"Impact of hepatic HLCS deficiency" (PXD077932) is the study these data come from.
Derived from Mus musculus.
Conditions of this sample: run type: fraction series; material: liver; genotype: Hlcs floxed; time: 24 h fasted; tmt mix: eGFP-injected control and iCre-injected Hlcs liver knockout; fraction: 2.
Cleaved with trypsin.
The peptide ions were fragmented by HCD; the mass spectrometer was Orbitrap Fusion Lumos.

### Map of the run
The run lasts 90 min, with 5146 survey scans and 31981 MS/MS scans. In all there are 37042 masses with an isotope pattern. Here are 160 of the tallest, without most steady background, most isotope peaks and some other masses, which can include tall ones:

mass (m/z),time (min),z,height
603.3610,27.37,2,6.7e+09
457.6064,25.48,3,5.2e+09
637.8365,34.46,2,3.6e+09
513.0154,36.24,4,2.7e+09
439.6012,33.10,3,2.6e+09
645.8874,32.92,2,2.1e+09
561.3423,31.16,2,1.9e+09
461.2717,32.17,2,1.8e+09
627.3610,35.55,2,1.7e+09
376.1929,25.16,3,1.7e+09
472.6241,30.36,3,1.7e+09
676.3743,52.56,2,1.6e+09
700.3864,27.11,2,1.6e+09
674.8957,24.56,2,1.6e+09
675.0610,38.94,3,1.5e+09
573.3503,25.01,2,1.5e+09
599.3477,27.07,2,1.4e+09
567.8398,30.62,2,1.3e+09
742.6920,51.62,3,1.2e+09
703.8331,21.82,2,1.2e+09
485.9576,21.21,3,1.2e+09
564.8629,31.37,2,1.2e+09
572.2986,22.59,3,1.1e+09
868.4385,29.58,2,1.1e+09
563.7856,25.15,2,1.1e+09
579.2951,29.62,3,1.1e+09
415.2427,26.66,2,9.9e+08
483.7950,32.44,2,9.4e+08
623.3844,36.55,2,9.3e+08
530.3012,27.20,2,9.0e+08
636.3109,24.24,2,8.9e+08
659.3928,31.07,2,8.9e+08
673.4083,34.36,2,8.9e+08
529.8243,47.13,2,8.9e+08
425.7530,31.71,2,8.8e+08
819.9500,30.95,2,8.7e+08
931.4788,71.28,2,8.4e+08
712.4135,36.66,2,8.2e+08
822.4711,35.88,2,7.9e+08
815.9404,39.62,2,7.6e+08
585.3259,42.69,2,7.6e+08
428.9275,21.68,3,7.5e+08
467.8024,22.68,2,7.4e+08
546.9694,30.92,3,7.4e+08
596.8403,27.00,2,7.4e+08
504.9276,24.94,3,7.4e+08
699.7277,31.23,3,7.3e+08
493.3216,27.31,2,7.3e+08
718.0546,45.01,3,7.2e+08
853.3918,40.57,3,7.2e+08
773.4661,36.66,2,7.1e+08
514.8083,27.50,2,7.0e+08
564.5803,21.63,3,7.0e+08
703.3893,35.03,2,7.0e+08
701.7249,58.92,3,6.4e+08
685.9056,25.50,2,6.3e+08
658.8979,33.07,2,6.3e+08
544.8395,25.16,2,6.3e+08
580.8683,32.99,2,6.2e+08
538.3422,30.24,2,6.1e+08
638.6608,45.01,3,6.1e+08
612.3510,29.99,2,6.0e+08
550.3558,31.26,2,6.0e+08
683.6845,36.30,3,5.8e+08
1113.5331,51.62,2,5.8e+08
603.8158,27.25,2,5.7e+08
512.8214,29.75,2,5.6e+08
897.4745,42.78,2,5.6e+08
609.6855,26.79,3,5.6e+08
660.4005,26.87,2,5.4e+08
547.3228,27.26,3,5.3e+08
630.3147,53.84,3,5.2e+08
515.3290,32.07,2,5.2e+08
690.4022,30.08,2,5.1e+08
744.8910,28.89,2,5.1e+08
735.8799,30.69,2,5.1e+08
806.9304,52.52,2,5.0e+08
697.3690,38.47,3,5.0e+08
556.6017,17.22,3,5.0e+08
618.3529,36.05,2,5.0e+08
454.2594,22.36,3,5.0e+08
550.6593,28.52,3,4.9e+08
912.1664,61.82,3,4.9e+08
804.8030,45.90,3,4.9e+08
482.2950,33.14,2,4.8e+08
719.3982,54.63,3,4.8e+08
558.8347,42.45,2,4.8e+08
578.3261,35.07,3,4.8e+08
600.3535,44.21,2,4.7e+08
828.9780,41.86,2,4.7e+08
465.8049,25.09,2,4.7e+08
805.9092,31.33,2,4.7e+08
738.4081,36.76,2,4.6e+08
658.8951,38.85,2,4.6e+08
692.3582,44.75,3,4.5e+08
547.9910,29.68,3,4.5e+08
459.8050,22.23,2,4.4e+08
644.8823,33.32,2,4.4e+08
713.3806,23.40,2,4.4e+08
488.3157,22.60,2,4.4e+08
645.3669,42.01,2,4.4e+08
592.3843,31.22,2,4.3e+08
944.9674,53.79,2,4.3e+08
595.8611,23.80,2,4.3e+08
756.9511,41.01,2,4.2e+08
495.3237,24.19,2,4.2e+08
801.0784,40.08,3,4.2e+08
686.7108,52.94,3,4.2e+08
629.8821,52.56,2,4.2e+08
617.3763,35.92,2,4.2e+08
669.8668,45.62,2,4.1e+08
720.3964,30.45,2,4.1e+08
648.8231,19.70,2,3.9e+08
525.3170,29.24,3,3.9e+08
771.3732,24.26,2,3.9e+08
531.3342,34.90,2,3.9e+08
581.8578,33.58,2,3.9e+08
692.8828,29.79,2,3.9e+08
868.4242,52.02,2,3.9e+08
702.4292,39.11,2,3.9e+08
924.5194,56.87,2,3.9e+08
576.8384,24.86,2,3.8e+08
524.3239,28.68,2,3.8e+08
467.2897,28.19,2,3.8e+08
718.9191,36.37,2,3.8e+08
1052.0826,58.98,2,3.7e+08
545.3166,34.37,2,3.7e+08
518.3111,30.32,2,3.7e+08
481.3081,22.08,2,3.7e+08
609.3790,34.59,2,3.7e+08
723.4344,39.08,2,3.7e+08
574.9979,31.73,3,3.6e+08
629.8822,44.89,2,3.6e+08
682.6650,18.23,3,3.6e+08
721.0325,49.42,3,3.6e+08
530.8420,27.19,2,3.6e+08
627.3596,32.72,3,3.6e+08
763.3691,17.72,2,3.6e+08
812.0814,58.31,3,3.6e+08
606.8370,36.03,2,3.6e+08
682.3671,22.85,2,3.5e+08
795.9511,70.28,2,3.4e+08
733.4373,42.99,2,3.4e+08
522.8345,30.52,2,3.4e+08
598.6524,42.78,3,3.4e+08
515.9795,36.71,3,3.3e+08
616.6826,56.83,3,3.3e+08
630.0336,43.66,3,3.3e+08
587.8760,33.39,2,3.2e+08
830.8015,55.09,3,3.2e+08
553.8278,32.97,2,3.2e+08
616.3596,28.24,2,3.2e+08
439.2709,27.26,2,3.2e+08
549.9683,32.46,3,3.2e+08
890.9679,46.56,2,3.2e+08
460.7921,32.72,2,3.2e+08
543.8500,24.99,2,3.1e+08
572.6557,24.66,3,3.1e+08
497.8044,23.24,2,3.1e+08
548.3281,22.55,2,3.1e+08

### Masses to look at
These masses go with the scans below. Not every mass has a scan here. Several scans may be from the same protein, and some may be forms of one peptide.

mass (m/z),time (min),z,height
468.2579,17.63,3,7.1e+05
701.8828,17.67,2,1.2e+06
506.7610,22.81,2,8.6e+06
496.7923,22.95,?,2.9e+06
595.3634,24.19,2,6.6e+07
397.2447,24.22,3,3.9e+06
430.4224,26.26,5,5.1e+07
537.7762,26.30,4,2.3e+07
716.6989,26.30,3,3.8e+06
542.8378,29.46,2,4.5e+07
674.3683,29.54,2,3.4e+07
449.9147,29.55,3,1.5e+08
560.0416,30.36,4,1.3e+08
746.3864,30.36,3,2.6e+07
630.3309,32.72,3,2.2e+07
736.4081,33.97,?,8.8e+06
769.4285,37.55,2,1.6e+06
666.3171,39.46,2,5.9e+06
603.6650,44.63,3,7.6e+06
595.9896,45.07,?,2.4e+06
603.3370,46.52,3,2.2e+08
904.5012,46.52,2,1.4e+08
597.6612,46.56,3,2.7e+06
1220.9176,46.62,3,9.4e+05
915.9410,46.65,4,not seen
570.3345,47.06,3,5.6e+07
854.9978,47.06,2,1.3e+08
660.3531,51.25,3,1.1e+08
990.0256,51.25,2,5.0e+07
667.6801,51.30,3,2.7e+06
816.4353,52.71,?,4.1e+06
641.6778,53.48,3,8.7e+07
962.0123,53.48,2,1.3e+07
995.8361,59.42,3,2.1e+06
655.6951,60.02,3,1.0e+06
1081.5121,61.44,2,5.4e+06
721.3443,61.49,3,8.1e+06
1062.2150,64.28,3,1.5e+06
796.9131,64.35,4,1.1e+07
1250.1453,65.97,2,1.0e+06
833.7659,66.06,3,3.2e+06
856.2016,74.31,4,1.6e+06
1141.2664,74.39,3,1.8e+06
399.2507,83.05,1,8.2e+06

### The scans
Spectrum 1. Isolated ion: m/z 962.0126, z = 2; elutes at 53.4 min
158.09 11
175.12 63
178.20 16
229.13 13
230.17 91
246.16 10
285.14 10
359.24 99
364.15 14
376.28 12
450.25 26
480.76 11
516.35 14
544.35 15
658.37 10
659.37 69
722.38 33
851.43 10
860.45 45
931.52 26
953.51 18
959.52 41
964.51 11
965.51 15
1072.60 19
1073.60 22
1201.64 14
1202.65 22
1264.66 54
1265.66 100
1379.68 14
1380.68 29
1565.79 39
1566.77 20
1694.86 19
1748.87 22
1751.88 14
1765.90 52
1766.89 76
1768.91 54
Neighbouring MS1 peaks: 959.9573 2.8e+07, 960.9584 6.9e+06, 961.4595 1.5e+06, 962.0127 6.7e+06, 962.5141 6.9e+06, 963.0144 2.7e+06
Identified fragments:
ion	m/z
y1	175.12
y2	246.16
y3	359.24
y6	722.38
y7	851.43
y8	964.51
y11	1264.66
y12	1379.68
b2	544.35
b3	659.37
b5	860.45
b6	959.52
b7	1072.60
b8	1201.64
y1-NH3	158.09
y2-NH3	229.13
a2	516.35
a6	931.52
int(TFD)	364.15
tag ion	230.17
b7+i	1073.60
Potential peptides:
* K[TMT6plex]WDSNVIETFDIAR, 0.90
* [TMT6plex]-KWDSNVIETFDIAR, 0.05

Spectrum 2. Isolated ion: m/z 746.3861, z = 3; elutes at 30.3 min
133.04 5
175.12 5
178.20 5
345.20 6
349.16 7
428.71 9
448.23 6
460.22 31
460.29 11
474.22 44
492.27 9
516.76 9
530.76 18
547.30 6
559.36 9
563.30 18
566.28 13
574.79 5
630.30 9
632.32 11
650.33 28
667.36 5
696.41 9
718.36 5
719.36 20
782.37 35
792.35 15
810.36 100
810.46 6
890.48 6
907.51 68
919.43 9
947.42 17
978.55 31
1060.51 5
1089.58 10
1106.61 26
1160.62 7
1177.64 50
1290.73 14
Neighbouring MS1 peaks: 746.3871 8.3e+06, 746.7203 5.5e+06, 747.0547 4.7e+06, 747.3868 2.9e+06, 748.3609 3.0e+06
Identified fragments:
ion	m/z
y1	175.12
y4	460.29
y5	559.36
y6	696.41
y7	810.46
y8	907.51
y9	978.55
y10	1106.61
y11	1177.64
y12	1290.73
b1	345.20
b2	492.27
b3	563.30
b4	650.33
b5	810.36
b6	947.42
b6²⁺	474.22
b7	1060.51
b7²⁺	530.76
b8²⁺	566.28
b9²⁺	630.30
y8-NH3	890.48
y10-NH3	1089.58
y11-NH3	1160.62
b4-H2O	632.32
b5-H2O	792.35
a5	782.37
a6	919.43
int(PNH)	349.16
int(PNHV)	448.23
int(PNHVV)	547.30
immonium C(cam)	133.04
Potential peptides:
* [TMT6plex]-DFASC[Carbamidomethyl]HLAQAPNHVVVSR, 0.99

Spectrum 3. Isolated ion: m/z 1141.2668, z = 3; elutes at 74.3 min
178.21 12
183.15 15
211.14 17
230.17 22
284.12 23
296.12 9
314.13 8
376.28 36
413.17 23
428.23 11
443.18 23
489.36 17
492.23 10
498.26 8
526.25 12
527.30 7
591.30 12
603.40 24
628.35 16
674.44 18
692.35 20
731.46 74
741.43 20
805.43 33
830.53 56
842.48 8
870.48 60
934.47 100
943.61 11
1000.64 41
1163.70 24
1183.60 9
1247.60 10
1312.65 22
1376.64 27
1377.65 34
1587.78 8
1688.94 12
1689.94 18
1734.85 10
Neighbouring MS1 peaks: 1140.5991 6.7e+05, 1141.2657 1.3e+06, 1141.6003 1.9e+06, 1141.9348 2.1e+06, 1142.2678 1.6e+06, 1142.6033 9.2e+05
Identified fragments:
ion	m/z
y1	376.28
y2	489.36
y3	603.40
y4	674.44
y5	731.46
y6	830.53
y7	943.61
y8	1000.64
y9	1163.70
y14	1688.94
b2	492.23
b3	591.30
b4	692.35
b5	805.43
b6	934.47
b9	1247.60
b10	1376.64
b2-CH4SO	428.23
b3-CH4SO	527.30
b4-CH4SO	628.35
b5-CH4SO	741.43
b6-CH4SO	870.48
b9-CH4SO	1183.60
b10-CH4SO	1312.65
int(PL-CO)	183.15
int(PL)	211.14
int(PAD)	284.12
int(EPS-H2O)	296.12
int(EPS)	314.13
int(PADE)	413.17
int(EPSE)	443.18
int(PADEL)	526.25
tag ion	230.17
b10+i	1377.65
y14+i	1689.94
Potential peptides:
* [TMT6plex]-M[Oxidation]DVTIEPSEEPLFPADELYGIVGANLK[TMT6plex], 0.99

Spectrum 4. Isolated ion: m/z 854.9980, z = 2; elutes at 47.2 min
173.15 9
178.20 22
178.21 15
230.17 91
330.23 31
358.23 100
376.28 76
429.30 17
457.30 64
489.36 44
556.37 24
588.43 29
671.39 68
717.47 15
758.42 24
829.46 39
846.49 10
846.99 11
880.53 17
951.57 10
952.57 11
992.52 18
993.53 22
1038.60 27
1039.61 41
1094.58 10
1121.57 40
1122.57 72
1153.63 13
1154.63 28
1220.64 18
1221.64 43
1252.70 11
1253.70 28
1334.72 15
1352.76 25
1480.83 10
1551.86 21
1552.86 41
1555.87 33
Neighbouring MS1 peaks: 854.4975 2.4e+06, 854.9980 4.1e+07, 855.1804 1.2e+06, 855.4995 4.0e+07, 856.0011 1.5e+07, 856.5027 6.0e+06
Identified fragments:
ion	m/z
y1	376.28
y2	489.36
y3	588.43
y4	717.47
y5	880.53
y6	951.57
y7	1038.60
y8	1153.63
y9	1252.70
b1	358.23
b2	457.30
b3	556.37
b4	671.39
b5	758.42
b6	829.46
b7	992.52
b8	1121.57
b9	1220.64
a1	330.23
a2	429.30
tag ion	230.17
y6+i	952.57
b7+i	993.53
Potential peptides:
* [TMT6plex]-QVVDSAYEVIK[TMT6plex], 0.99

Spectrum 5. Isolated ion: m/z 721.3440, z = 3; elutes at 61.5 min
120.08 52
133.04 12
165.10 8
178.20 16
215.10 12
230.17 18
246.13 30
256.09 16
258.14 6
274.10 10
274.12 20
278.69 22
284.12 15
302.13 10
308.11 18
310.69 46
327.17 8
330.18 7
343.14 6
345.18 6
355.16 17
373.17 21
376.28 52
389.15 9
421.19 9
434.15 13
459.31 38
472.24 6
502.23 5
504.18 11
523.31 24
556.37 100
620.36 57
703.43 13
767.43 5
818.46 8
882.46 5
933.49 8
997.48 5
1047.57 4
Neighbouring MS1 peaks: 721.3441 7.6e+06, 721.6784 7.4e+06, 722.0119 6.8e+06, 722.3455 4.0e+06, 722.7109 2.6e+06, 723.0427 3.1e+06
Identified fragments:
ion	m/z
y1	376.28
y2	523.31
y3	620.36
y3²⁺	310.69
y4	767.43
y5	882.46
y6	997.48
b2	215.10
b3	302.13
b4	373.17
b5	472.24
y2-CH4SO	459.31
y3-CH4SO	556.37
y3-CH4SO²⁺	278.69
y4-CH4SO	703.43
y5-CH4SO	818.46
y6-CH4SO	933.49
b3-H2O	284.12
b4-H2O	355.16
a4	345.18
int(C[Carbamidomethyl]L-CO)	246.13
int(DSA-H2O)	256.09
int(SAV)	258.14
int(DSA)	274.10
int(C[Carbamidomethyl]L)	274.12
int(FC[Carbamidomethyl])	308.11
int(C[Carbamidomethyl]LD)	389.15
int(FC[Carbamidomethyl]L)	421.19
int(C[Carbamidomethyl]LC[Carbamidomethyl])	434.15
int(LC[Carbamidomethyl]LD)	502.23
int(C[Carbamidomethyl]LDD)	504.18
immonium F	120.08
immonium C(cam)	133.04
tag ion	230.17
Potential peptides:
* VDSAVFC[Carbamidomethyl]LC[Carbamidomethyl]LDDFPM[Oxidation]K[TMT6plex], 0.99

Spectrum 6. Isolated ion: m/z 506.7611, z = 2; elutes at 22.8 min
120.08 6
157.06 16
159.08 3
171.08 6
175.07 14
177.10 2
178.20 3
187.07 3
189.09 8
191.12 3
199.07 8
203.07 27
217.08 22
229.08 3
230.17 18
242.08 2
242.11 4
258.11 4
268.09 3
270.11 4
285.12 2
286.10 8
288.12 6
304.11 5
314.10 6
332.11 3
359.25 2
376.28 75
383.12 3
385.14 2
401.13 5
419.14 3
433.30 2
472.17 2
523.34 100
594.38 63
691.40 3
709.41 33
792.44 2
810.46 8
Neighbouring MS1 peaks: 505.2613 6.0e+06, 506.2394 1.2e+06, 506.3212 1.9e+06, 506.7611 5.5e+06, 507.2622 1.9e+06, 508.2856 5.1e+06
Identified fragments:
ion	m/z
y1	376.28
y2	523.34
y3	594.38
y4	709.41
y5	810.46
b2	203.07
b3	304.11
b4	419.14
y1-NH3	359.25
y4-H2O	691.40
y5-H2O	792.44
b3-H2O	286.10
b4-H2O	401.13
b5-H2O	472.17
a2	175.07
int(DA-CO)	159.08
int(DA)	187.07
int(DT-CO)	189.09
int(DT-H2O)	199.07
int(DT)	217.08
int(TDA-H2O)	270.11
int(TDA)	288.12
int(DTD-H2O)	314.10
int(DTD)	332.11
immonium F	120.08
tag ion	230.17
Potential peptides:
* SDTDAFK[TMT6plex], 0.99

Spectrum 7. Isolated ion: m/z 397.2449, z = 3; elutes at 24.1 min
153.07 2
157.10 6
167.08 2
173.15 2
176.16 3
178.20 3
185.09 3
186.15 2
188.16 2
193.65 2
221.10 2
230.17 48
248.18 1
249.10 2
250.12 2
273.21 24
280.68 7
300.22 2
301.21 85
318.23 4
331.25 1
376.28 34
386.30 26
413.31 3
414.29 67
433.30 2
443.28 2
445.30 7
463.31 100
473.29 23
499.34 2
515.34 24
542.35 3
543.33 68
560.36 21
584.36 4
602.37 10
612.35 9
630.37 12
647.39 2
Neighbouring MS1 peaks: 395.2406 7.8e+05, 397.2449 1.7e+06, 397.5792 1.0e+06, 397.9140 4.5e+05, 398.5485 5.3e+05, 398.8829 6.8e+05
Identified fragments:
ion	m/z
y1	376.28
y2	463.31
y3	560.36
y3²⁺	280.68
y4	647.39
b1	301.21
b2	414.29
b3	543.33
b4	630.37
y2-H2O	445.30
y3-H2O	542.35
b4-H2O	612.35
a1	273.21
a2	386.30
a3	515.34
a4	602.37
int(SP-CO)	157.10
int(SP-H2O)	167.08
int(SP)	185.09
tag ion	230.17
Potential peptides:
* [TMT6plex]-AIESPSK[TMT6plex], 0.99

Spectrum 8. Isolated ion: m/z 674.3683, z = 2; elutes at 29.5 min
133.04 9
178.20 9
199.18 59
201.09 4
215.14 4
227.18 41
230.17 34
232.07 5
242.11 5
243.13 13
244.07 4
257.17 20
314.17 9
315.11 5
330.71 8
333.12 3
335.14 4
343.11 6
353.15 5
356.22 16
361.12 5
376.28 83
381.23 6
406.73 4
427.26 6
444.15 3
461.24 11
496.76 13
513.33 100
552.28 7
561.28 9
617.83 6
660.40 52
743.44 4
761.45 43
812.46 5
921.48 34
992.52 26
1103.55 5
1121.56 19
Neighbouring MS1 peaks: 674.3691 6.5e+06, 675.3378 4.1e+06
Identified fragments:
ion	m/z
y1	376.28
y2	513.33
y3	660.40
y4	761.45
y4²⁺	381.23
y5	921.48
y5²⁺	461.24
y6	992.52
y6²⁺	496.76
y7	1121.56
y7²⁺	561.28
y8²⁺	617.83
b2	227.18
b3	356.22
b4	427.26
y4-H2O	743.44
y7-H2O	1103.55
y7-H2O²⁺	552.28
a2	199.18
int(EA)	201.09
int(LE-CO)	215.14
int(AC[Carbamidomethyl])	232.07
int(LE)	243.13
int(LEA)	314.17
int(AC[Carbamidomethyl]T-H2O)	315.11
int(AC[Carbamidomethyl]T)	333.12
int(EAC[Carbamidomethyl]-H2O)	343.11
int(EAC[Carbamidomethyl])	361.12
immonium C(cam)	133.04
tag ion	230.17
Potential peptides:
* LLEAC[Carbamidomethyl]TFHK[TMT6plex], 0.99

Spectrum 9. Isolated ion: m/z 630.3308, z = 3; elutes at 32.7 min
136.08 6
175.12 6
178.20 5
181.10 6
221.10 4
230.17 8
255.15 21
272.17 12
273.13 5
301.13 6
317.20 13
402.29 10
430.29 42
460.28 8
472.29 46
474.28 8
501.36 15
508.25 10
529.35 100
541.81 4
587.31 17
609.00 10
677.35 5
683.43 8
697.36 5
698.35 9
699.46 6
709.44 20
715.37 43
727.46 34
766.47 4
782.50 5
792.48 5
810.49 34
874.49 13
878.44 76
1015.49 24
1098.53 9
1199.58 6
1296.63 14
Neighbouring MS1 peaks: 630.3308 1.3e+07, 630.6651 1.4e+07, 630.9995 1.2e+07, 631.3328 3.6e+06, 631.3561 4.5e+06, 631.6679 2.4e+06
Identified fragments:
ion	m/z
y1	175.12
y2	272.17
y4	472.29
y5	587.31
y6	715.37
y7	878.44
y8	1015.49
y8²⁺	508.25
b1	317.20
b2	430.29
b3	529.35
b5	727.46
b6	874.49
y2-NH3	255.15
y6-H2O	697.36
y6-NH3	698.35
y9-CH4SO	1098.53
y10-CH4SO	1199.58
y11-CH4SO	1296.63
b5-H2O	709.44
b6-CH4SO	810.49
a2	402.29
a3	501.36
a5	699.46
prec-CH4SO³⁺	609.00
int(HY-CO)	273.13
int(HY)	301.13
immonium Y	136.08
tag ion	230.17
Potential peptides:
* [TMT6plex]-SIVPTM[Oxidation]HYQDSLPR, 0.99

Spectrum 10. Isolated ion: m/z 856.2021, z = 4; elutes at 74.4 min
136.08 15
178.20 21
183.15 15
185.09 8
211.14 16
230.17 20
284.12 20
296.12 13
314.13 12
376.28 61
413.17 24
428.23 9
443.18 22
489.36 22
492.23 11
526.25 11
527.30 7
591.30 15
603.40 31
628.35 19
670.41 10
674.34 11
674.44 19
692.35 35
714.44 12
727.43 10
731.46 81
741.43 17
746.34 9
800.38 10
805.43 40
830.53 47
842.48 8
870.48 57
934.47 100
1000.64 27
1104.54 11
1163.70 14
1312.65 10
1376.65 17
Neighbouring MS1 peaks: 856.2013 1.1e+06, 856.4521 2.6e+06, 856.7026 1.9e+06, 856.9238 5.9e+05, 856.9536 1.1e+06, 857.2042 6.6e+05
The same neutral mass as scan 3, in a different charge state and at about the same time. Shared peaks include that scan's y1, y2, y3, y4, y5, y6, y8 and y9.
Identified fragments:
ion	m/z
y1	376.28
y2	489.36
y3	603.40
y4	674.44
y5	731.46
y6	830.53
y8	1000.64
y9	1163.70
b2	492.23
b3	591.30
b4	692.35
b5	805.43
b6	934.47
b10	1376.65
y5-NH3	714.44
b2-CH4SO	428.23
b3-CH4SO	527.30
b4-CH4SO	628.35
b4-H2O	674.34
b5-CH4SO	741.43
b6-CH4SO	870.48
b10-CH4SO	1312.65
int(PL-CO)	183.15
int(PS)	185.09
int(PL)	211.14
int(PAD)	284.12
int(EPS-H2O)	296.12
int(EPS)	314.13
int(PADE)	413.17
int(EPSE)	443.18
int(PADEL)	526.25
immonium Y	136.08
tag ion	230.17
Potential peptides:
* [TMT6plex]-M[Oxidation]DVTIEPSEEPLFPADELYGIVGANLK[TMT6plex], 0.99

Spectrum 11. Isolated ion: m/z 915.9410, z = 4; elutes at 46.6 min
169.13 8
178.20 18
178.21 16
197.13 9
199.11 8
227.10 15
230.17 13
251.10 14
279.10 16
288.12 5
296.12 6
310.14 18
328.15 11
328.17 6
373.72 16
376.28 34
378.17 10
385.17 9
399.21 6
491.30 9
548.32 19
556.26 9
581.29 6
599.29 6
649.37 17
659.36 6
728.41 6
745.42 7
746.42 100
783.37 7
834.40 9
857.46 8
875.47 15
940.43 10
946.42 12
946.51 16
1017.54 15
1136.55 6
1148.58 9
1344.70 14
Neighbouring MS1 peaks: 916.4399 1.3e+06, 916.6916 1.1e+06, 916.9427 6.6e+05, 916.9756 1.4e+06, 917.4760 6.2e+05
Identified fragments:
ion	m/z
y1	376.28
y2	491.30
y3	548.32
y4	649.37
y5	746.42
y5²⁺	373.72
y6	875.47
y7	946.51
y8	1017.54
y9	1148.58
y11	1344.70
b2	279.10
b3	378.17
b7	834.40
y5-H2O	728.41
y6-H2O	857.46
a2	251.10
int(PV-CO)	169.13
int(PV)	197.13
int(PT)	199.11
int(PE)	227.10
int(SEA)	288.12
int(PET-H2O)	310.14
int(PET)	328.15
int(PVM)	328.17
int(PSEA)	385.17
int(APVM)	399.21
int(PETVE)	556.26
int(PSEAPV)	581.29
int(PVMAAE)	599.29
tag ion	230.17
Potential peptides:
* DYVQSQLQGSEAAPETVEPSEAPVMAAEPTGDK[TMT6plex], 0.90

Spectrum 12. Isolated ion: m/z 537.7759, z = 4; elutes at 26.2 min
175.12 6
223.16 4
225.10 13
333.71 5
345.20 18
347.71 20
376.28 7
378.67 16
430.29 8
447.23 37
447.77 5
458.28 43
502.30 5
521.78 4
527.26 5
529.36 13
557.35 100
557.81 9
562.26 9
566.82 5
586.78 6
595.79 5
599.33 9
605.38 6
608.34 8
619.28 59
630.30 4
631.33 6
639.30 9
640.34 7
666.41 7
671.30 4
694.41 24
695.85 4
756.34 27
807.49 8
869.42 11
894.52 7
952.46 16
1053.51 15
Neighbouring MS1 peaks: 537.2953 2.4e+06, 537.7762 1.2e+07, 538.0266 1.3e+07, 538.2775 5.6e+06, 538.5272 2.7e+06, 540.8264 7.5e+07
Identified fragments:
ion	m/z
y1	175.12
y4	447.23
y5	562.26
y6	619.28
y7	756.34
y7²⁺	378.67
y8	869.42
y12²⁺	671.30
b1	345.20
b2	458.28
b3	557.35
b4	694.41
b4²⁺	347.71
b5	807.49
b6	894.52
b6²⁺	447.77
b8²⁺	566.82
b9²⁺	640.34
y9-CH4SO	952.46
y10-CH4SO	1053.51
y12-CH4SO²⁺	639.30
b8-H2O²⁺	557.81
b9-H2O²⁺	631.33
a2	430.29
a3	529.36
a4	666.41
prec-CH4SO⁴⁺	521.78
int(SH)	225.10
Potential peptides:
* [TMT6plex]-DLVHLSHTM[Oxidation]LHGDGTNR, 0.99

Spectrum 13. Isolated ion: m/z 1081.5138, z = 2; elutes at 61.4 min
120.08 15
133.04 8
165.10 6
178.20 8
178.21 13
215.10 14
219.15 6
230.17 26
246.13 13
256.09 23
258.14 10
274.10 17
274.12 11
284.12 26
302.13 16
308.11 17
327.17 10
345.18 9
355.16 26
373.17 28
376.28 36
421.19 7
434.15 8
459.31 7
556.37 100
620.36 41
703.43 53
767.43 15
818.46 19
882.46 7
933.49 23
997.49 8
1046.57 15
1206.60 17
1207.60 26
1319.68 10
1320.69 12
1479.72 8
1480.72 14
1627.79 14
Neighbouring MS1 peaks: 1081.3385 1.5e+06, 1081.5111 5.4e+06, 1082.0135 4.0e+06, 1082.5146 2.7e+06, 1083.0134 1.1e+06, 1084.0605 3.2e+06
The same neutral mass as scan 5, at another charge and at about the same time. Shared peaks include scan 5's b2, b3, b4, y1, y3, y4, y5 and y6.
Identified fragments:
ion	m/z
y1	376.28
y3	620.36
y4	767.43
y5	882.46
y6	997.49
b2	215.10
b3	302.13
b4	373.17
y2-CH4SO	459.31
y3-CH4SO	556.37
y4-CH4SO	703.43
y5-CH4SO	818.46
y6-CH4SO	933.49
y7-CH4SO	1046.57
y8-CH4SO	1206.60
y9-CH4SO	1319.68
y10-CH4SO	1479.72
b3-H2O	284.12
b4-H2O	355.16
a4	345.18
int(DSA-H2O)	256.09
int(SAV)	258.14
int(DSA)	274.10
int(FC[Carbamidomethyl]L)	421.19
int(C[Carbamidomethyl]LC[Carbamidomethyl])	434.15
immonium F	120.08
immonium C(cam)	133.04
tag ion	230.17
y9-CH4SO+i	1320.69
y10-CH4SO+i	1480.72
Potential peptides:
* VDSAVFC[Carbamidomethyl]LC[Carbamidomethyl]LDDFPM[Oxidation]K[TMT6plex], 0.95

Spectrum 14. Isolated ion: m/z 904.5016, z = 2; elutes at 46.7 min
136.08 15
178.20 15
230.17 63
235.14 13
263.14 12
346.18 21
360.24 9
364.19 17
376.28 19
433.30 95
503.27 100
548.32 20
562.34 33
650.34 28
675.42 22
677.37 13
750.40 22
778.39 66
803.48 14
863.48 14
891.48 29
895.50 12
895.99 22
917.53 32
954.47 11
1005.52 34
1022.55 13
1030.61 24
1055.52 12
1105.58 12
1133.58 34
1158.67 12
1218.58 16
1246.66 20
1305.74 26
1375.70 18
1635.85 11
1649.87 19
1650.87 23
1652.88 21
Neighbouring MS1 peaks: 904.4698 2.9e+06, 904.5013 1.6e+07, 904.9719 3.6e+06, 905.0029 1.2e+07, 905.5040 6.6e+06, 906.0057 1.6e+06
Identified fragments:
ion	m/z
y1	376.28
y2	433.30
y3	562.34
y4	675.42
y5	803.48
y6	917.53
y7	1030.61
y8	1158.67
y9	1305.74
b3	503.27
b4	650.34
b5	778.39
b6	891.48
b7	1005.52
b8	1133.58
b9	1246.66
b10	1375.70
a2	360.24
a5	750.40
a6	863.48
a8	1105.58
prec-H2O²⁺	895.50
prec-NH3²⁺	895.99
tag ion	230.17
Potential peptides:
* [TMT6plex]-GTDFQLNQLEGK[TMT6plex], 0.99

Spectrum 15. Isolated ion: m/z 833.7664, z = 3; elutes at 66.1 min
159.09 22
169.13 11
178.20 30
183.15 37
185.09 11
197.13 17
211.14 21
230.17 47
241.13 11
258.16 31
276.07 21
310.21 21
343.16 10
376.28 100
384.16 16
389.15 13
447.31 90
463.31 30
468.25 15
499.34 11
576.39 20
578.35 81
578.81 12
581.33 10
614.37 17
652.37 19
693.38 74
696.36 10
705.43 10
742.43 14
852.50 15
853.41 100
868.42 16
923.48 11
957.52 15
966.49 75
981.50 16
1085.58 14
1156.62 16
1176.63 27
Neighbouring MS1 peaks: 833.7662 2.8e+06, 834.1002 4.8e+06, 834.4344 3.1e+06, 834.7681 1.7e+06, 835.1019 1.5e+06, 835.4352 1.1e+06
Identified fragments:
ion	m/z
y1	376.28
y2	447.31
y3	578.35
y4	693.38
y5	853.41
y6	966.49
y8	1176.63
b8	868.42
b9	981.50
a2	258.16
int(PV-CO)	169.13
int(PI-CO)	183.15
int(PS)	185.09
int(PV)	197.13
int(PI)	211.14
int(C[Carbamidomethyl]D)	276.07
int(PVL)	310.21
int(LND)	343.16
int(LC[Carbamidomethyl]D)	389.15
int(PSSPV)	468.25
int(PSSPVL)	581.33
int(PVLLND)	652.37
immonium W	159.09
tag ion	230.17
Potential peptides:
* WVDPSSPVLLNDPILC[Carbamidomethyl]DMAK[TMT6plex], 0.90

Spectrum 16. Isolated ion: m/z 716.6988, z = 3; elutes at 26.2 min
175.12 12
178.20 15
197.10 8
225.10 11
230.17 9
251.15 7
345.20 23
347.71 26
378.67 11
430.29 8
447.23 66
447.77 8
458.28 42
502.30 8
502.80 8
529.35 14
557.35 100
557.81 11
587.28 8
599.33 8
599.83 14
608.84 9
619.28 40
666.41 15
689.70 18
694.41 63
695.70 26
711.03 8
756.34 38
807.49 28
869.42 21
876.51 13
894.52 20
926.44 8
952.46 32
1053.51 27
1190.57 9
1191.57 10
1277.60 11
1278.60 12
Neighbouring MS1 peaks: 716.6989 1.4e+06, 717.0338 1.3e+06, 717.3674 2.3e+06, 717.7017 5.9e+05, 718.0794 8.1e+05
Same neutral mass as scan 12, in a different charge state and at about the same time. Recurring here: that scan's b6, b6²⁺, y1, y4, y6, y7, y7²⁺ and y8.
Identified fragments:
ion	m/z
y1	175.12
y4	447.23
y6	619.28
y7	756.34
y7²⁺	378.67
y8	869.42
b1	345.20
b2	458.28
b3	557.35
b4	694.41
b4²⁺	347.71
b5	807.49
b6	894.52
b6²⁺	447.77
y9-CH4SO	952.46
y10-CH4SO	1053.51
y11-CH4SO	1190.57
y12-CH4SO	1277.60
b6-H2O	876.51
b8-H2O²⁺	557.81
a2	430.29
a3	529.35
a4	666.41
prec-NH3³⁺	711.03
int(SH-CO)	197.10
int(SH)	225.10
int(HL)	251.15
tag ion	230.17
y11-CH4SO+i	1191.57
y12-CH4SO+i	1278.60
Potential peptides:
* [TMT6plex]-DLVHLSHTM[Oxidation]LHGDGTNR, 0.99

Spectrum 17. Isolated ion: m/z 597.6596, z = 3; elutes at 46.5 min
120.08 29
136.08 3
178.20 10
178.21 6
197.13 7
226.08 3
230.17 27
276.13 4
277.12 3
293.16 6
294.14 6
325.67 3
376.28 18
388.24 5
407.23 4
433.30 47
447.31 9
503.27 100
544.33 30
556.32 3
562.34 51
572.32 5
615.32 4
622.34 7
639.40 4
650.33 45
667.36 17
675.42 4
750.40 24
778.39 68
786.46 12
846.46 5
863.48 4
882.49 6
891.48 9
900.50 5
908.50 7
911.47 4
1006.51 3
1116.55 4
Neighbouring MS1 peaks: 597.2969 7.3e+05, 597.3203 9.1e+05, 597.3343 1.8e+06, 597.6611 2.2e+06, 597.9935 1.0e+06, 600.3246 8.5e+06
Against scan 14, the neutral mass is about 17.03 Da lighter. Shared peaks include that scan's b3, b4, b5, b6, y1, y2, y3 and y4. Shifted by that mass: scan 14's b8 to 1116.55, y6 to 900.50.
Identified fragments:
ion	m/z
y1	376.28
y2	433.30
y3	562.34
y4	675.42
y6	900.50
b2	388.24
b3	503.27
b4	650.33
b5	778.39
b6	891.48
b8	1116.55
y3-H2O	544.33
y5-NH3	786.46
y6-H2O	882.49
a4	622.34
a5	750.40
a6	863.48
int(N[Ammonia-loss]Q)	226.08
int(FQ)	276.13
immonium F	120.08
tag ion	230.17
Potential peptides:
* [TMT6plex]-GTDFQLN[Ammonia-loss]QLEGK[TMT6plex], 0.50
* [TMT6plex]-GTDFQLNQ[Ammonia-loss]LEGK[TMT6plex], 0.25

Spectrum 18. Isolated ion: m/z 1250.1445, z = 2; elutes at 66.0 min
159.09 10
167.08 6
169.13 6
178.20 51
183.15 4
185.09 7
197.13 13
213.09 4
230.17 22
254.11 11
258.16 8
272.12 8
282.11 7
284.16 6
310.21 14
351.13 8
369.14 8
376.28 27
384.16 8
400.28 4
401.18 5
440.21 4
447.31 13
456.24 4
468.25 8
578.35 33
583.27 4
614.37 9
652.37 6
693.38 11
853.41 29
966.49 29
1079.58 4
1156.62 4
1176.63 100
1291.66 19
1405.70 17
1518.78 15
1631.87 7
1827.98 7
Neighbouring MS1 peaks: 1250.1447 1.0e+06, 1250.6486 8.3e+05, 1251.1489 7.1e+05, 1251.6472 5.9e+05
Same neutral mass as scan 15, at another charge and at about the same time. Shared peaks include that scan's y1, y2, y3, y4, y5, y6 and y8.
Identified fragments:
ion	m/z
y1	376.28
y2	447.31
y3	578.35
y4	693.38
y5	853.41
y6	966.49
y7	1079.58
y8	1176.63
y9	1291.66
y10	1405.70
y11	1518.78
y12	1631.87
y14	1827.98
b3	401.18
a2	258.16
int(PS-H2O)	167.08
int(PV-CO)	169.13
int(PS)	185.09
int(PV)	197.13
int(DP)	213.09
int(PSS-H2O)	254.11
int(PSS)	272.12
int(SPV)	284.16
int(PVL)	310.21
int(LNDP)	440.21
int(LLND)	456.24
int(PSSPV)	468.25
int(PVLLND)	652.37
immonium W	159.09
tag ion	230.17
Potential peptides:
* WVDPSSPVLLNDPILC[Carbamidomethyl]DMAK[TMT6plex], 0.99

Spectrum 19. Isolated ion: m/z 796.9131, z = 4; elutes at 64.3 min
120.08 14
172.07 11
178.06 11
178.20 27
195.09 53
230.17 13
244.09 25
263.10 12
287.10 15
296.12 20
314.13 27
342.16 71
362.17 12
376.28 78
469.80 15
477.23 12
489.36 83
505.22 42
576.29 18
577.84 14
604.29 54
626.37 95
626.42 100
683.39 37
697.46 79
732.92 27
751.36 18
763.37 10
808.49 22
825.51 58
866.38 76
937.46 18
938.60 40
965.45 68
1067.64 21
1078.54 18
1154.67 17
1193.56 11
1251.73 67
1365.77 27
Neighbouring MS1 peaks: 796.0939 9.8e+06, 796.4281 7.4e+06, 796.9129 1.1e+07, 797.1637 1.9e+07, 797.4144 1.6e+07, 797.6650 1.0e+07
Identified fragments:
ion	m/z
y1	376.28
y2	489.36
y3	626.42
y4	697.46
y5	825.51
y6	938.60
y6²⁺	469.80
y7	1067.64
y8	1154.67
y8²⁺	577.84
y9	1251.73
y9²⁺	626.37
y10	1365.77
y10²⁺	683.39
y11²⁺	732.92
b2	195.09
b3	342.16
b4	505.22
b5	604.29
b6	751.36
b7	866.38
b8	965.45
b9	1078.54
b10	1193.56
y5-NH3	808.49
a4	477.23
a5	576.29
a8	937.46
int(GN)	172.07
int(DQ)	244.09
int(FD)	263.10
int(DGN)	287.10
int(PSE-H2O)	296.12
int(PSE)	314.13
int(VFD)	362.17
immonium F	120.08
tag ion	230.17
Potential peptides:
* GHFYVFDVLDQDGNIVNPSEIQAHLK[TMT6plex], 0.99

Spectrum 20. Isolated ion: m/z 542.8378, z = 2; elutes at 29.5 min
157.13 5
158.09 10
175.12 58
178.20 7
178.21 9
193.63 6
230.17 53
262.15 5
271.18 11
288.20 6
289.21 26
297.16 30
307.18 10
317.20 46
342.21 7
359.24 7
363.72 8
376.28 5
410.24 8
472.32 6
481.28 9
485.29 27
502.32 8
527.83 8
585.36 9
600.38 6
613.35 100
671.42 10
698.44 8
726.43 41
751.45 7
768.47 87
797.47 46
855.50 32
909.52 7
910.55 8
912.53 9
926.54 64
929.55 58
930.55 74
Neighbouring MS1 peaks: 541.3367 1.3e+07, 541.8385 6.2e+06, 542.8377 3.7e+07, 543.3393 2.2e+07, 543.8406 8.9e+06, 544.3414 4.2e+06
Identified fragments:
ion	m/z
y1	175.12
y2	288.20
y3	359.24
y4	472.32
y5	600.38
y6	671.42
y7	768.47
b1	317.20
b3	485.29
b4	613.35
b5	726.43
b6	797.47
b7	910.55
y1-NH3	158.09
y2-NH3	271.18
y3-NH3	342.21
y7-NH3	751.45
a1	289.21
a4	585.36
a5	698.44
int(PAQ)	297.16
int(PAQI)	410.24
int(PAQIA)	481.28
tag ion	230.17
Potential peptides:
* [TMT6plex]-SPAQIALR, 0.99

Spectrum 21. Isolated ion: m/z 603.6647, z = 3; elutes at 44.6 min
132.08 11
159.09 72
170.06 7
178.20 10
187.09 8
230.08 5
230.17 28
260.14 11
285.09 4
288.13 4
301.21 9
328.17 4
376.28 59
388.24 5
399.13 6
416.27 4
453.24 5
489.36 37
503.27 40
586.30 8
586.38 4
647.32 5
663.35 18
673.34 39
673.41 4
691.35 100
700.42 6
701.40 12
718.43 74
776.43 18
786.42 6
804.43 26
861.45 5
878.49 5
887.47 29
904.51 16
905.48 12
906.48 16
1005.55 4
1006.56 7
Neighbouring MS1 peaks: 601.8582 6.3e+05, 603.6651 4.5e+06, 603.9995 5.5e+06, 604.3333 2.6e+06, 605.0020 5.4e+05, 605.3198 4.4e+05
Identified fragments:
ion	m/z
y1	376.28
y2	489.36
y4	718.43
y5	904.51
y6	1005.55
b1	301.21
b2	388.24
b3	503.27
b5	691.35
b6	804.43
b7	905.48
y3-H2O	586.38
y4-H2O	700.42
y4-NH3	701.40
b4-H2O	586.30
b5-H2O	673.34
b6-H2O	786.42
b7-H2O	887.47
a5	663.35
a6	776.43
int(NN[Deamidated])	230.08
int(TW-CO)	260.14
int(TW)	288.13
immonium W	159.09
tag ion	230.17
Potential peptides:
* [TMT6plex]-ASDTSITWNN[Deamidated]LK[TMT6plex], 0.70
* [TMT6plex]-ASDTSITWN[Deamidated]NLK[TMT6plex], 0.25

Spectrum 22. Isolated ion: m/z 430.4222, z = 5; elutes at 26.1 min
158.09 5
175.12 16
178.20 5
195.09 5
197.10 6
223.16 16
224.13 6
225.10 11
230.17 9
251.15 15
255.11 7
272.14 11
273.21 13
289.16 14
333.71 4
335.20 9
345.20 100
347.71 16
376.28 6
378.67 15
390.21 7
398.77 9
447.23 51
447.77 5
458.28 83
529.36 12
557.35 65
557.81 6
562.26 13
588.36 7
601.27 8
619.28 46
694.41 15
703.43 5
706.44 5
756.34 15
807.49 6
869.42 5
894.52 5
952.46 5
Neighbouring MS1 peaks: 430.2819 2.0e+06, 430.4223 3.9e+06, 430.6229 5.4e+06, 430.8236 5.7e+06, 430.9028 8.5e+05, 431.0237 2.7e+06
Same neutral mass as scan 16, at another charge and at about the same time. Recurring here: scan 16's b6, b6²⁺, y1, y4, y6, y7, y7²⁺ and y8.
Identified fragments:
ion	m/z
y1	175.12
y2	289.16
y3	390.21
y4	447.23
y5	562.26
y6	619.28
y7	756.34
y7²⁺	378.67
y8	869.42
b1	345.20
b2	458.28
b3	557.35
b4	694.41
b4²⁺	347.71
b5	807.49
b6	894.52
b6²⁺	447.77
y1-NH3	158.09
y2-NH3	272.14
y6-H2O	601.27
y9-CH4SO	952.46
b8-H2O²⁺	557.81
a3	529.36
int(HG)	195.09
int(SH-CO)	197.10
int(HL-CO)	223.16
int(SH)	225.10
int(HL)	251.15
tag ion	230.17
Potential peptides:
* [TMT6plex]-DLVHLSHTM[Oxidation]LHGDGTNR, 0.99

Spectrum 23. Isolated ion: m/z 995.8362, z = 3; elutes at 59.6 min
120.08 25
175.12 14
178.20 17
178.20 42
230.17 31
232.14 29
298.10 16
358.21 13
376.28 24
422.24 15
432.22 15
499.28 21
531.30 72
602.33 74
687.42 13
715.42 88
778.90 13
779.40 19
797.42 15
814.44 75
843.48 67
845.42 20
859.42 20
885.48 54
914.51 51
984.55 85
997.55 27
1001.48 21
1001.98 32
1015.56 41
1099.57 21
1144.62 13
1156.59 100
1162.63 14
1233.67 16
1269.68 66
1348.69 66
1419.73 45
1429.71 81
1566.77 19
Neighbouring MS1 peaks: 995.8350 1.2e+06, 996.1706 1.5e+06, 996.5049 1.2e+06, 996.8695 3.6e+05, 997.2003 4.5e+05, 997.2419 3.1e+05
Identified fragments:
ion	m/z
y1	175.12
y2	232.14
y4	432.22
y8	814.44
y9	885.48
y10	984.55
y11	1099.57
y12	1156.59
y13	1269.68
y14	1429.71
y15	1566.77
b3	531.30
b4	602.33
b5	715.42
b6	843.48
b7	914.51
b8	1015.56
b9	1162.63
b10	1233.67
b11	1348.69
b12	1419.73
b13²⁺	778.90
b17²⁺	1001.48
y8-NH3	797.42
b8-H2O	997.55
b9-H2O	1144.62
a5	687.42
int(HC[Carbamidomethyl])	298.10
immonium F	120.08
tag ion	230.17
b13²⁺+i	779.40
b17²⁺+i	1001.98
Potential peptides:
* [TMT6plex]-SVDALQATFADAHC[Carbamidomethyl]LGDVAPTALAEGR, 0.99

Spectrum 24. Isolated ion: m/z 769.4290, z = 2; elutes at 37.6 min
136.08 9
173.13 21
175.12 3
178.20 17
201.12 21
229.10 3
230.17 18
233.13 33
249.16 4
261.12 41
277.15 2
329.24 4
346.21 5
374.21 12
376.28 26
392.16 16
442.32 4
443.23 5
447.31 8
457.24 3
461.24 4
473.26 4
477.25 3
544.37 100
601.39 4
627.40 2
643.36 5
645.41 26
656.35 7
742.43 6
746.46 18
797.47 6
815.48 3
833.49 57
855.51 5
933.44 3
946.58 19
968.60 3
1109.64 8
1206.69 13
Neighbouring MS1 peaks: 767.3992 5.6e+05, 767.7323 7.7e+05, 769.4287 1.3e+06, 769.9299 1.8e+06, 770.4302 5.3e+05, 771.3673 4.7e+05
Identified fragments:
ion	m/z
y1	376.28
y2	447.31
y3	544.37
y4	645.41
y5	746.46
y6	833.49
y7	946.58
y8	1109.64
y9	1206.69
b2	201.12
y4-H2O	627.40
y6-H2O	815.48
a2	173.13
int(MP)	229.10
int(PY-CO)	233.13
int(YI-CO)	249.16
int(PY)	261.12
int(YI)	277.15
int(PYI)	374.21
int(MPY)	392.16
int(PYIS)	461.24
immonium Y	136.08
tag ion	230.17
Potential peptides:
* TVMPYISTTPAK[TMT6plex], 0.99

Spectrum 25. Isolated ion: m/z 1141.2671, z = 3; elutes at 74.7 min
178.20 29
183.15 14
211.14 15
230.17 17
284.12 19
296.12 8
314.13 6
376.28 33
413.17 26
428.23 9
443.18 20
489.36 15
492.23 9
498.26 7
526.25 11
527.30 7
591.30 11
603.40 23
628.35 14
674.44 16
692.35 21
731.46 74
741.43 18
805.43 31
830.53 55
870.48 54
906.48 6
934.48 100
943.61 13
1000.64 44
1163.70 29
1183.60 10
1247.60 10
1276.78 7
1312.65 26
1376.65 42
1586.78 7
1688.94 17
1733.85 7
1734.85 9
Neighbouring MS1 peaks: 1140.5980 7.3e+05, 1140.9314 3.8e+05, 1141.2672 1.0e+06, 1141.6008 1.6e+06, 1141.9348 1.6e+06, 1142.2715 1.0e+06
The same neutral mass as scan 10, at another charge and at about the same time. Shared peaks include that scan's y1, y2, y3, y4, y5, y6, y8 and y9.
Identified fragments:
ion	m/z
y1	376.28
y2	489.36
y3	603.40
y4	674.44
y5	731.46
y6	830.53
y7	943.61
y8	1000.64
y9	1163.70
y10	1276.78
y14	1688.94
b2	492.23
b3	591.30
b4	692.35
b5	805.43
b6	934.48
b9	1247.60
b10	1376.65
b12	1586.78
b13	1733.85
b2-CH4SO	428.23
b3-CH4SO	527.30
b4-CH4SO	628.35
b5-CH4SO	741.43
b6-CH4SO	870.48
b9-CH4SO	1183.60
b10-CH4SO	1312.65
a6	906.48
int(PL-CO)	183.15
int(PL)	211.14
int(PAD)	284.12
int(EPS-H2O)	296.12
int(EPS)	314.13
int(PADE)	413.17
int(EPSE)	443.18
int(PADEL)	526.25
tag ion	230.17
b13+i	1734.85
Potential peptides:
* [TMT6plex]-M[Oxidation]DVTIEPSEEPLFPADELYGIVGANLK[TMT6plex], 0.99

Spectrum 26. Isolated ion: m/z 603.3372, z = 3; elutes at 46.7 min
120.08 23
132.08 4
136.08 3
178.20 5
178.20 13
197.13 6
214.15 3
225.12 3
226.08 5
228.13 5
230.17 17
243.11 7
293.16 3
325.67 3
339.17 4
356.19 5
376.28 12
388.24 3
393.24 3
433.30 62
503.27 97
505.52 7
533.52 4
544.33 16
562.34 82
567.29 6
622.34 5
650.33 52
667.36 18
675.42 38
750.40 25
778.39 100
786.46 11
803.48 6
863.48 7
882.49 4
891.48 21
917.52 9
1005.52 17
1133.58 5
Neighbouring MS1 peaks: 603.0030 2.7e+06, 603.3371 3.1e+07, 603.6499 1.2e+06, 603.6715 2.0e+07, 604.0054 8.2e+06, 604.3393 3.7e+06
Same neutral mass as scan 14, at another charge and at about the same time. Recurring here: scan 14's b7, b8, y1, y2, y3, y4, y5 and y6.
Identified fragments:
ion	m/z
y1	376.28
y2	433.30
y3	562.34
y4	675.42
y5	803.48
y6	917.52
b2	388.24
b3	503.27
b4	650.33
b5	778.39
b6	891.48
b7	1005.52
b8	1133.58
y3-H2O	544.33
y5-NH3	786.46
y5-H2O²⁺	393.24
a4	622.34
a5	750.40
a6	863.48
int(LN)	228.13
int(NQ)	243.11
int(QLN)	356.19
immonium F	120.08
tag ion	230.17
Potential peptides:
* [TMT6plex]-GTDFQLNQLEGK[TMT6plex], 0.99

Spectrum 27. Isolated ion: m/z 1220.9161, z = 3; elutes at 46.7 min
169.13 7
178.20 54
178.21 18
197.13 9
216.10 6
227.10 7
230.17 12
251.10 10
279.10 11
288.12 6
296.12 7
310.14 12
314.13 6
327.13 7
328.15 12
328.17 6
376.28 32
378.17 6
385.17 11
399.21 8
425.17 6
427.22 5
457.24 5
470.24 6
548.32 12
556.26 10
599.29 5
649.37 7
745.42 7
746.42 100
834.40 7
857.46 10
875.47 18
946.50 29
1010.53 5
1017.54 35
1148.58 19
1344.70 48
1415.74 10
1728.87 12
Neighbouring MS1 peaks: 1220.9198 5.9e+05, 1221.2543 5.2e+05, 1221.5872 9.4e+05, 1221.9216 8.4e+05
The same neutral mass as scan 11, in a different charge state and at about the same time. Recurring here: scan 11's y3, y4, y5, y6, y7, y8, y9 and y11.
Identified fragments:
ion	m/z
y1	376.28
y3	548.32
y4	649.37
y5	746.42
y6	875.47
y7	946.50
y8	1017.54
y9	1148.58
y11	1344.70
y12	1415.74
y15	1728.87
b2	279.10
b3	378.17
b7	834.40
y6-H2O	857.46
a2	251.10
int(PV-CO)	169.13
int(PV)	197.13
int(QS)	216.10
int(PE)	227.10
int(SEA)	288.12
int(EPS-H2O)	296.12
int(PET-H2O)	310.14
int(EPS)	314.13
int(PET)	328.15
int(PVM)	328.17
int(PSEA)	385.17
int(APVM)	399.21
int(PETV)	427.22
int(QSQL)	457.24
int(PVMAA)	470.24
int(PETVE)	556.26
int(PVMAAE)	599.29
tag ion	230.17
Potential peptides:
* DYVQSQLQGSEAAPETVEPSEAPVMAAEPTGDK[TMT6plex], 0.90

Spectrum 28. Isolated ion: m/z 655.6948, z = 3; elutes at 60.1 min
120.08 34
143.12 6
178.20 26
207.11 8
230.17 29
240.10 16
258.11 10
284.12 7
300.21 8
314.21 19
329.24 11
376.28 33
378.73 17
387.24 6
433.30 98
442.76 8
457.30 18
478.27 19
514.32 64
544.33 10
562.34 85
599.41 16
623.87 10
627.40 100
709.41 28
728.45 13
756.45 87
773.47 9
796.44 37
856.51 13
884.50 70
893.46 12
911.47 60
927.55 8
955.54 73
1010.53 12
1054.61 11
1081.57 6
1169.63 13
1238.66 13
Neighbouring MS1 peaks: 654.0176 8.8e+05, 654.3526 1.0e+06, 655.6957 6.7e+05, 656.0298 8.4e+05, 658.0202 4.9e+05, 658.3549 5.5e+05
Identified fragments:
ion	m/z
y1	376.28
y2	433.30
y3	562.34
y4	709.41
y5	796.44
y6	911.47
y7	1010.53
y8	1081.57
b1	329.24
b2	457.30
b3	514.32
b4	627.40
b5	756.45
b6	884.50
b7	955.54
b8	1054.61
b9	1169.63
y3-H2O	544.33
y6-H2O	893.46
b10-H2O	1238.66
a4	599.41
a5	728.45
a6	856.51
a7	927.55
int(EQ-H2O)	240.10
int(EQ)	258.11
immonium F	120.08
tag ion	230.17
Potential peptides:
* [TMT6plex]-VQGLEQAVDSFEGK[TMT6plex], 0.99

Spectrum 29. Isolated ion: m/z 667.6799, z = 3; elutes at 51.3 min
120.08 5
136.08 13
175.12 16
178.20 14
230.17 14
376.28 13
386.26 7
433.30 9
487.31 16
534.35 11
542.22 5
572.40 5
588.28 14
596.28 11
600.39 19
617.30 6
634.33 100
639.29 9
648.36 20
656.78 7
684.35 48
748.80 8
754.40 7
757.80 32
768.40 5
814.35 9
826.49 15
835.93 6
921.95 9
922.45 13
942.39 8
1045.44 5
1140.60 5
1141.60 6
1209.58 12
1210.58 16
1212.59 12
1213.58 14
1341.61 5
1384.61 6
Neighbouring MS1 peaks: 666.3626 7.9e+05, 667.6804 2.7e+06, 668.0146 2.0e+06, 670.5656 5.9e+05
Identified fragments: -
Potential peptides: unknown

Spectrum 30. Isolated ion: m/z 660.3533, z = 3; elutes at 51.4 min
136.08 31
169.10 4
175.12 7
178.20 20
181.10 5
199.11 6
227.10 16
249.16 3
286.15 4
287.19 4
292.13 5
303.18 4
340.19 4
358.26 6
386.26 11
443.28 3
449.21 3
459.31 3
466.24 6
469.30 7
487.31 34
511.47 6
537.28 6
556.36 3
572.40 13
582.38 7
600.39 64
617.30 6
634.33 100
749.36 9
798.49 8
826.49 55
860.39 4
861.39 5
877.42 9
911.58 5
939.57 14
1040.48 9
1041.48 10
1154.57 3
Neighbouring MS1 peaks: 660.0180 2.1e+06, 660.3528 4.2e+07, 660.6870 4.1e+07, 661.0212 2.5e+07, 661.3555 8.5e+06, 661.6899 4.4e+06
Identified fragments:
ion	m/z
y1	175.12
y2	303.18
y3	466.24
y4	537.28
y5	634.33
y6	749.36
y7	877.42
y8	1040.48
b1	287.19
b2	386.26
b3	487.31
b4	600.39
b6	826.49
b7	939.57
y2-NH3	286.15
y3-NH3	449.21
y5-NH3	617.30
y7-NH3	860.39
b3-H2O	469.30
b4-H2O	582.38
a2	358.26
a3	459.31
a4	572.40
a6	798.49
a7	911.58
int(PA)	169.10
int(PE-CO)	199.11
int(PE)	227.10
int(YQ)	292.13
int(LPE)	340.19
immonium Y	136.08
y7-NH3+i	861.39
y8+i	1041.48
Potential peptides:
* [TMT6plex]-GVTLPELYQDPAYQR, 0.99

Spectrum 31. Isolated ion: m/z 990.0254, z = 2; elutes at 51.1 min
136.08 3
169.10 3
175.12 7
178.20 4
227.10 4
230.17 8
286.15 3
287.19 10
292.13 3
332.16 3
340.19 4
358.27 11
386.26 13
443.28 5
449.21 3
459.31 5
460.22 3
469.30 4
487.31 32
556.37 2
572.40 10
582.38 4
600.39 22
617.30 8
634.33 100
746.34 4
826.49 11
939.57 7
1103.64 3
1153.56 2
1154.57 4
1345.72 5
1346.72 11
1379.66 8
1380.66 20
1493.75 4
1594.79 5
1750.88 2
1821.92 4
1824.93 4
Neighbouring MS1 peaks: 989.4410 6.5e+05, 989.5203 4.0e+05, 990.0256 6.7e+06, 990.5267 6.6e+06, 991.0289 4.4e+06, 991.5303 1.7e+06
The same neutral mass as scan 30, at another charge and at about the same time. Shared peaks include that scan's b1, b2, b3, b4, b6, b7, y1 and y5.
Identified fragments:
ion	m/z
y1	175.12
y5	634.33
y9	1153.56
y11	1379.66
b1	287.19
b2	386.26
b3	487.31
b4	600.39
b6	826.49
b7	939.57
b10	1345.72
y2-NH3	286.15
y3-NH3	449.21
y5-NH3	617.30
b3-H2O	469.30
b4-H2O	582.38
a2	358.27
a3	459.31
a4	572.40
int(PA)	169.10
int(PE)	227.10
int(YQ)	292.13
int(PAY)	332.16
int(LPE)	340.19
int(PAYQ)	460.22
int(PELYQD)	746.34
immonium Y	136.08
tag ion	230.17
Potential peptides:
* [TMT6plex]-GVTLPELYQDPAYQR, 0.99

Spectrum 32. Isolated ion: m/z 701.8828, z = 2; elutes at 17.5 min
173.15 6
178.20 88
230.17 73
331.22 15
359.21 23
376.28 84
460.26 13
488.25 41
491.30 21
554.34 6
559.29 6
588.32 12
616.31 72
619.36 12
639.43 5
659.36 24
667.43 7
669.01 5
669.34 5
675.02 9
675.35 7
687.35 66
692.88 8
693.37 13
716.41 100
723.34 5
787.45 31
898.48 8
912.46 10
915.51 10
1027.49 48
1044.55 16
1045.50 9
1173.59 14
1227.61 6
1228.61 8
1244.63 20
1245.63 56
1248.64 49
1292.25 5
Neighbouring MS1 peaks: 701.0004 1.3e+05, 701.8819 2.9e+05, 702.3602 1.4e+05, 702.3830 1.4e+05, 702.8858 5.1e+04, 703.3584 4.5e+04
Identified fragments:
ion	m/z
y1	376.28
y2	491.30
y3	619.36
y4	716.41
y5	787.45
y6	915.51
y7	1044.55
b1	359.21
b2	488.25
b3	616.31
b4	687.35
b6	912.46
b7	1027.49
y6-NH3	898.48
b4-H2O	669.34
a1	331.22
a2	460.26
a3	588.32
a4	659.36
prec-H2O²⁺	692.88
prec-NH3²⁺	693.37
tag ion	230.17
Potential peptides:
* [TMT6plex]-EEQAPQN[Deamidated]K[TMT6plex], 0.99

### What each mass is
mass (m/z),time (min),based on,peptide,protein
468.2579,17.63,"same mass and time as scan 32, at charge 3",[TMT6plex]-EEQAPQN[Deamidated]K[TMT6plex],Ldha
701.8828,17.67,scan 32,[TMT6plex]-EEQAPQN[Deamidated]K[TMT6plex],Ldha
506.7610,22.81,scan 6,SDTDAFK[TMT6plex],Cpt2
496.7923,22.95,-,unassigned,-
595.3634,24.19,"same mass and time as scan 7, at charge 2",[TMT6plex]-AIESPSK[TMT6plex],Reep6
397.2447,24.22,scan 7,[TMT6plex]-AIESPSK[TMT6plex],Reep6
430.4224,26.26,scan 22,[TMT6plex]-DLVHLSHTM[Oxidation]LHGDGTNR,Cpt2
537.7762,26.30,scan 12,[TMT6plex]-DLVHLSHTM[Oxidation]LHGDGTNR,Cpt2
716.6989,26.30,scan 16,[TMT6plex]-DLVHLSHTM[Oxidation]LHGDGTNR,Cpt2
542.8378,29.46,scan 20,[TMT6plex]-SPAQIALR,Akr1c19
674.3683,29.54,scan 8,LLEAC[Carbamidomethyl]TFHK[TMT6plex],Tf
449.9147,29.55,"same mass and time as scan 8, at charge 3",LLEAC[Carbamidomethyl]TFHK[TMT6plex],Tf
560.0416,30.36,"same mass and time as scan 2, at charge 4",[TMT6plex]-DFASC[Carbamidomethyl]HLAQAPNHVVVSR,Tf
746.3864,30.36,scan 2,[TMT6plex]-DFASC[Carbamidomethyl]HLAQAPNHVVVSR,Tf
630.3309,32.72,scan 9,[TMT6plex]-SIVPTM[Oxidation]HYQDSLPR,Cpt2
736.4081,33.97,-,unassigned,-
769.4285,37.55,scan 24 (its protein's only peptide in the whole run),TVMPYISTTPAK[TMT6plex],Itgb1 (rests on one peptide)
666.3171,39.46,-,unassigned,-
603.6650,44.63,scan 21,[TMT6plex]-ASDTSITWNN[Deamidated]LK[TMT6plex] (site uncertain),Tf
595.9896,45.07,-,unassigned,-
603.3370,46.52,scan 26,[TMT6plex]-GTDFQLNQLEGK[TMT6plex],Tf
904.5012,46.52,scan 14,[TMT6plex]-GTDFQLNQLEGK[TMT6plex],Tf
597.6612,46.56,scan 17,[TMT6plex]-GTDFQLN[Ammonia-loss]QLEGK[TMT6plex] (uncertain),"Tf, if the peptide is right"
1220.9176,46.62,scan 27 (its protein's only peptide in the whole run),DYVQSQLQGSEAAPETVEPSEAPVMAAEPTGDK[TMT6plex],Txndc5 (rests on one peptide)
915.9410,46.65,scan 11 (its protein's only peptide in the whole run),DYVQSQLQGSEAAPETVEPSEAPVMAAEPTGDK[TMT6plex],Txndc5 (rests on one peptide)
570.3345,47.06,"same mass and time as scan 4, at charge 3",[TMT6plex]-QVVDSAYEVIK[TMT6plex],Ldha
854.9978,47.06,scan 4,[TMT6plex]-QVVDSAYEVIK[TMT6plex],Ldha
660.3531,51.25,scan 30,[TMT6plex]-GVTLPELYQDPAYQR,Cpt2
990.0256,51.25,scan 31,[TMT6plex]-GVTLPELYQDPAYQR,Cpt2
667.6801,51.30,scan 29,unassigned,-
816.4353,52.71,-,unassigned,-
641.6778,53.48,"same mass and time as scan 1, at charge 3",K[TMT6plex]WDSNVIETFDIAR (site uncertain),Stard10
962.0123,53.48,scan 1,K[TMT6plex]WDSNVIETFDIAR (site uncertain),Stard10
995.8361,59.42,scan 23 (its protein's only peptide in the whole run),[TMT6plex]-SVDALQATFADAHC[Carbamidomethyl]LGDVAPTALAEGR,Plin5 (rests on one peptide)
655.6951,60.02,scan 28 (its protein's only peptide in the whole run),[TMT6plex]-VQGLEQAVDSFEGK[TMT6plex],Bag3 (rests on one peptide)
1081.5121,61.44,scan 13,VDSAVFC[Carbamidomethyl]LC[Carbamidomethyl]LDDFPM[Oxidation]K[TMT6plex],Cpt2
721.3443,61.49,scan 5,VDSAVFC[Carbamidomethyl]LC[Carbamidomethyl]LDDFPM[Oxidation]K[TMT6plex],Cpt2
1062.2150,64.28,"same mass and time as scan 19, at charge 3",GHFYVFDVLDQDGNIVNPSEIQAHLK[TMT6plex],Cpt2
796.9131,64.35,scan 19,GHFYVFDVLDQDGNIVNPSEIQAHLK[TMT6plex],Cpt2
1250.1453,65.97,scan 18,WVDPSSPVLLNDPILC[Carbamidomethyl]DMAK[TMT6plex],Akr1c19
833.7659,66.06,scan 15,WVDPSSPVLLNDPILC[Carbamidomethyl]DMAK[TMT6plex],Akr1c19
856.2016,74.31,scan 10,[TMT6plex]-M[Oxidation]DVTIEPSEEPLFPADELYGIVGANLK[TMT6plex],Mccc2
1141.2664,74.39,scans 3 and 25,[TMT6plex]-M[Oxidation]DVTIEPSEEPLFPADELYGIVGANLK[TMT6plex],Mccc2
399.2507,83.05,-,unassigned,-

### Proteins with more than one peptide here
- Scans 2, 8, 14, 21 and 26: 4 peptides of Serotransferrin (Tf, Q921I1). These scans cover residues 123-134, 456-467, 593-610 and 688-696 of its 697 residues. Scan 17 may belong here too.
- Scans 4 and 32: 2 peptides of L-lactate dehydrogenase A chain (Ldha, P06151). These scans cover residues 15-22 and 233-243 of its 332 residues.
- Scans 5, 6, 9, 12, 13, 16, 19, 22, 30 and 31: 6 peptides of Carnitine O-palmitoyltransferase 2, mitochondrial (Cpt2, P52825). These scans cover residues 38-51, 183-189, 249-274, 318-350 and 567-581 of its 658 residues.
- Scans 15, 18 and 20: 2 peptides of Aldo-keto reductase family 1, member C19 (Akr1c19, G3X9Y6). These scans cover residues 227-246 and 251-258 of its 323 residues.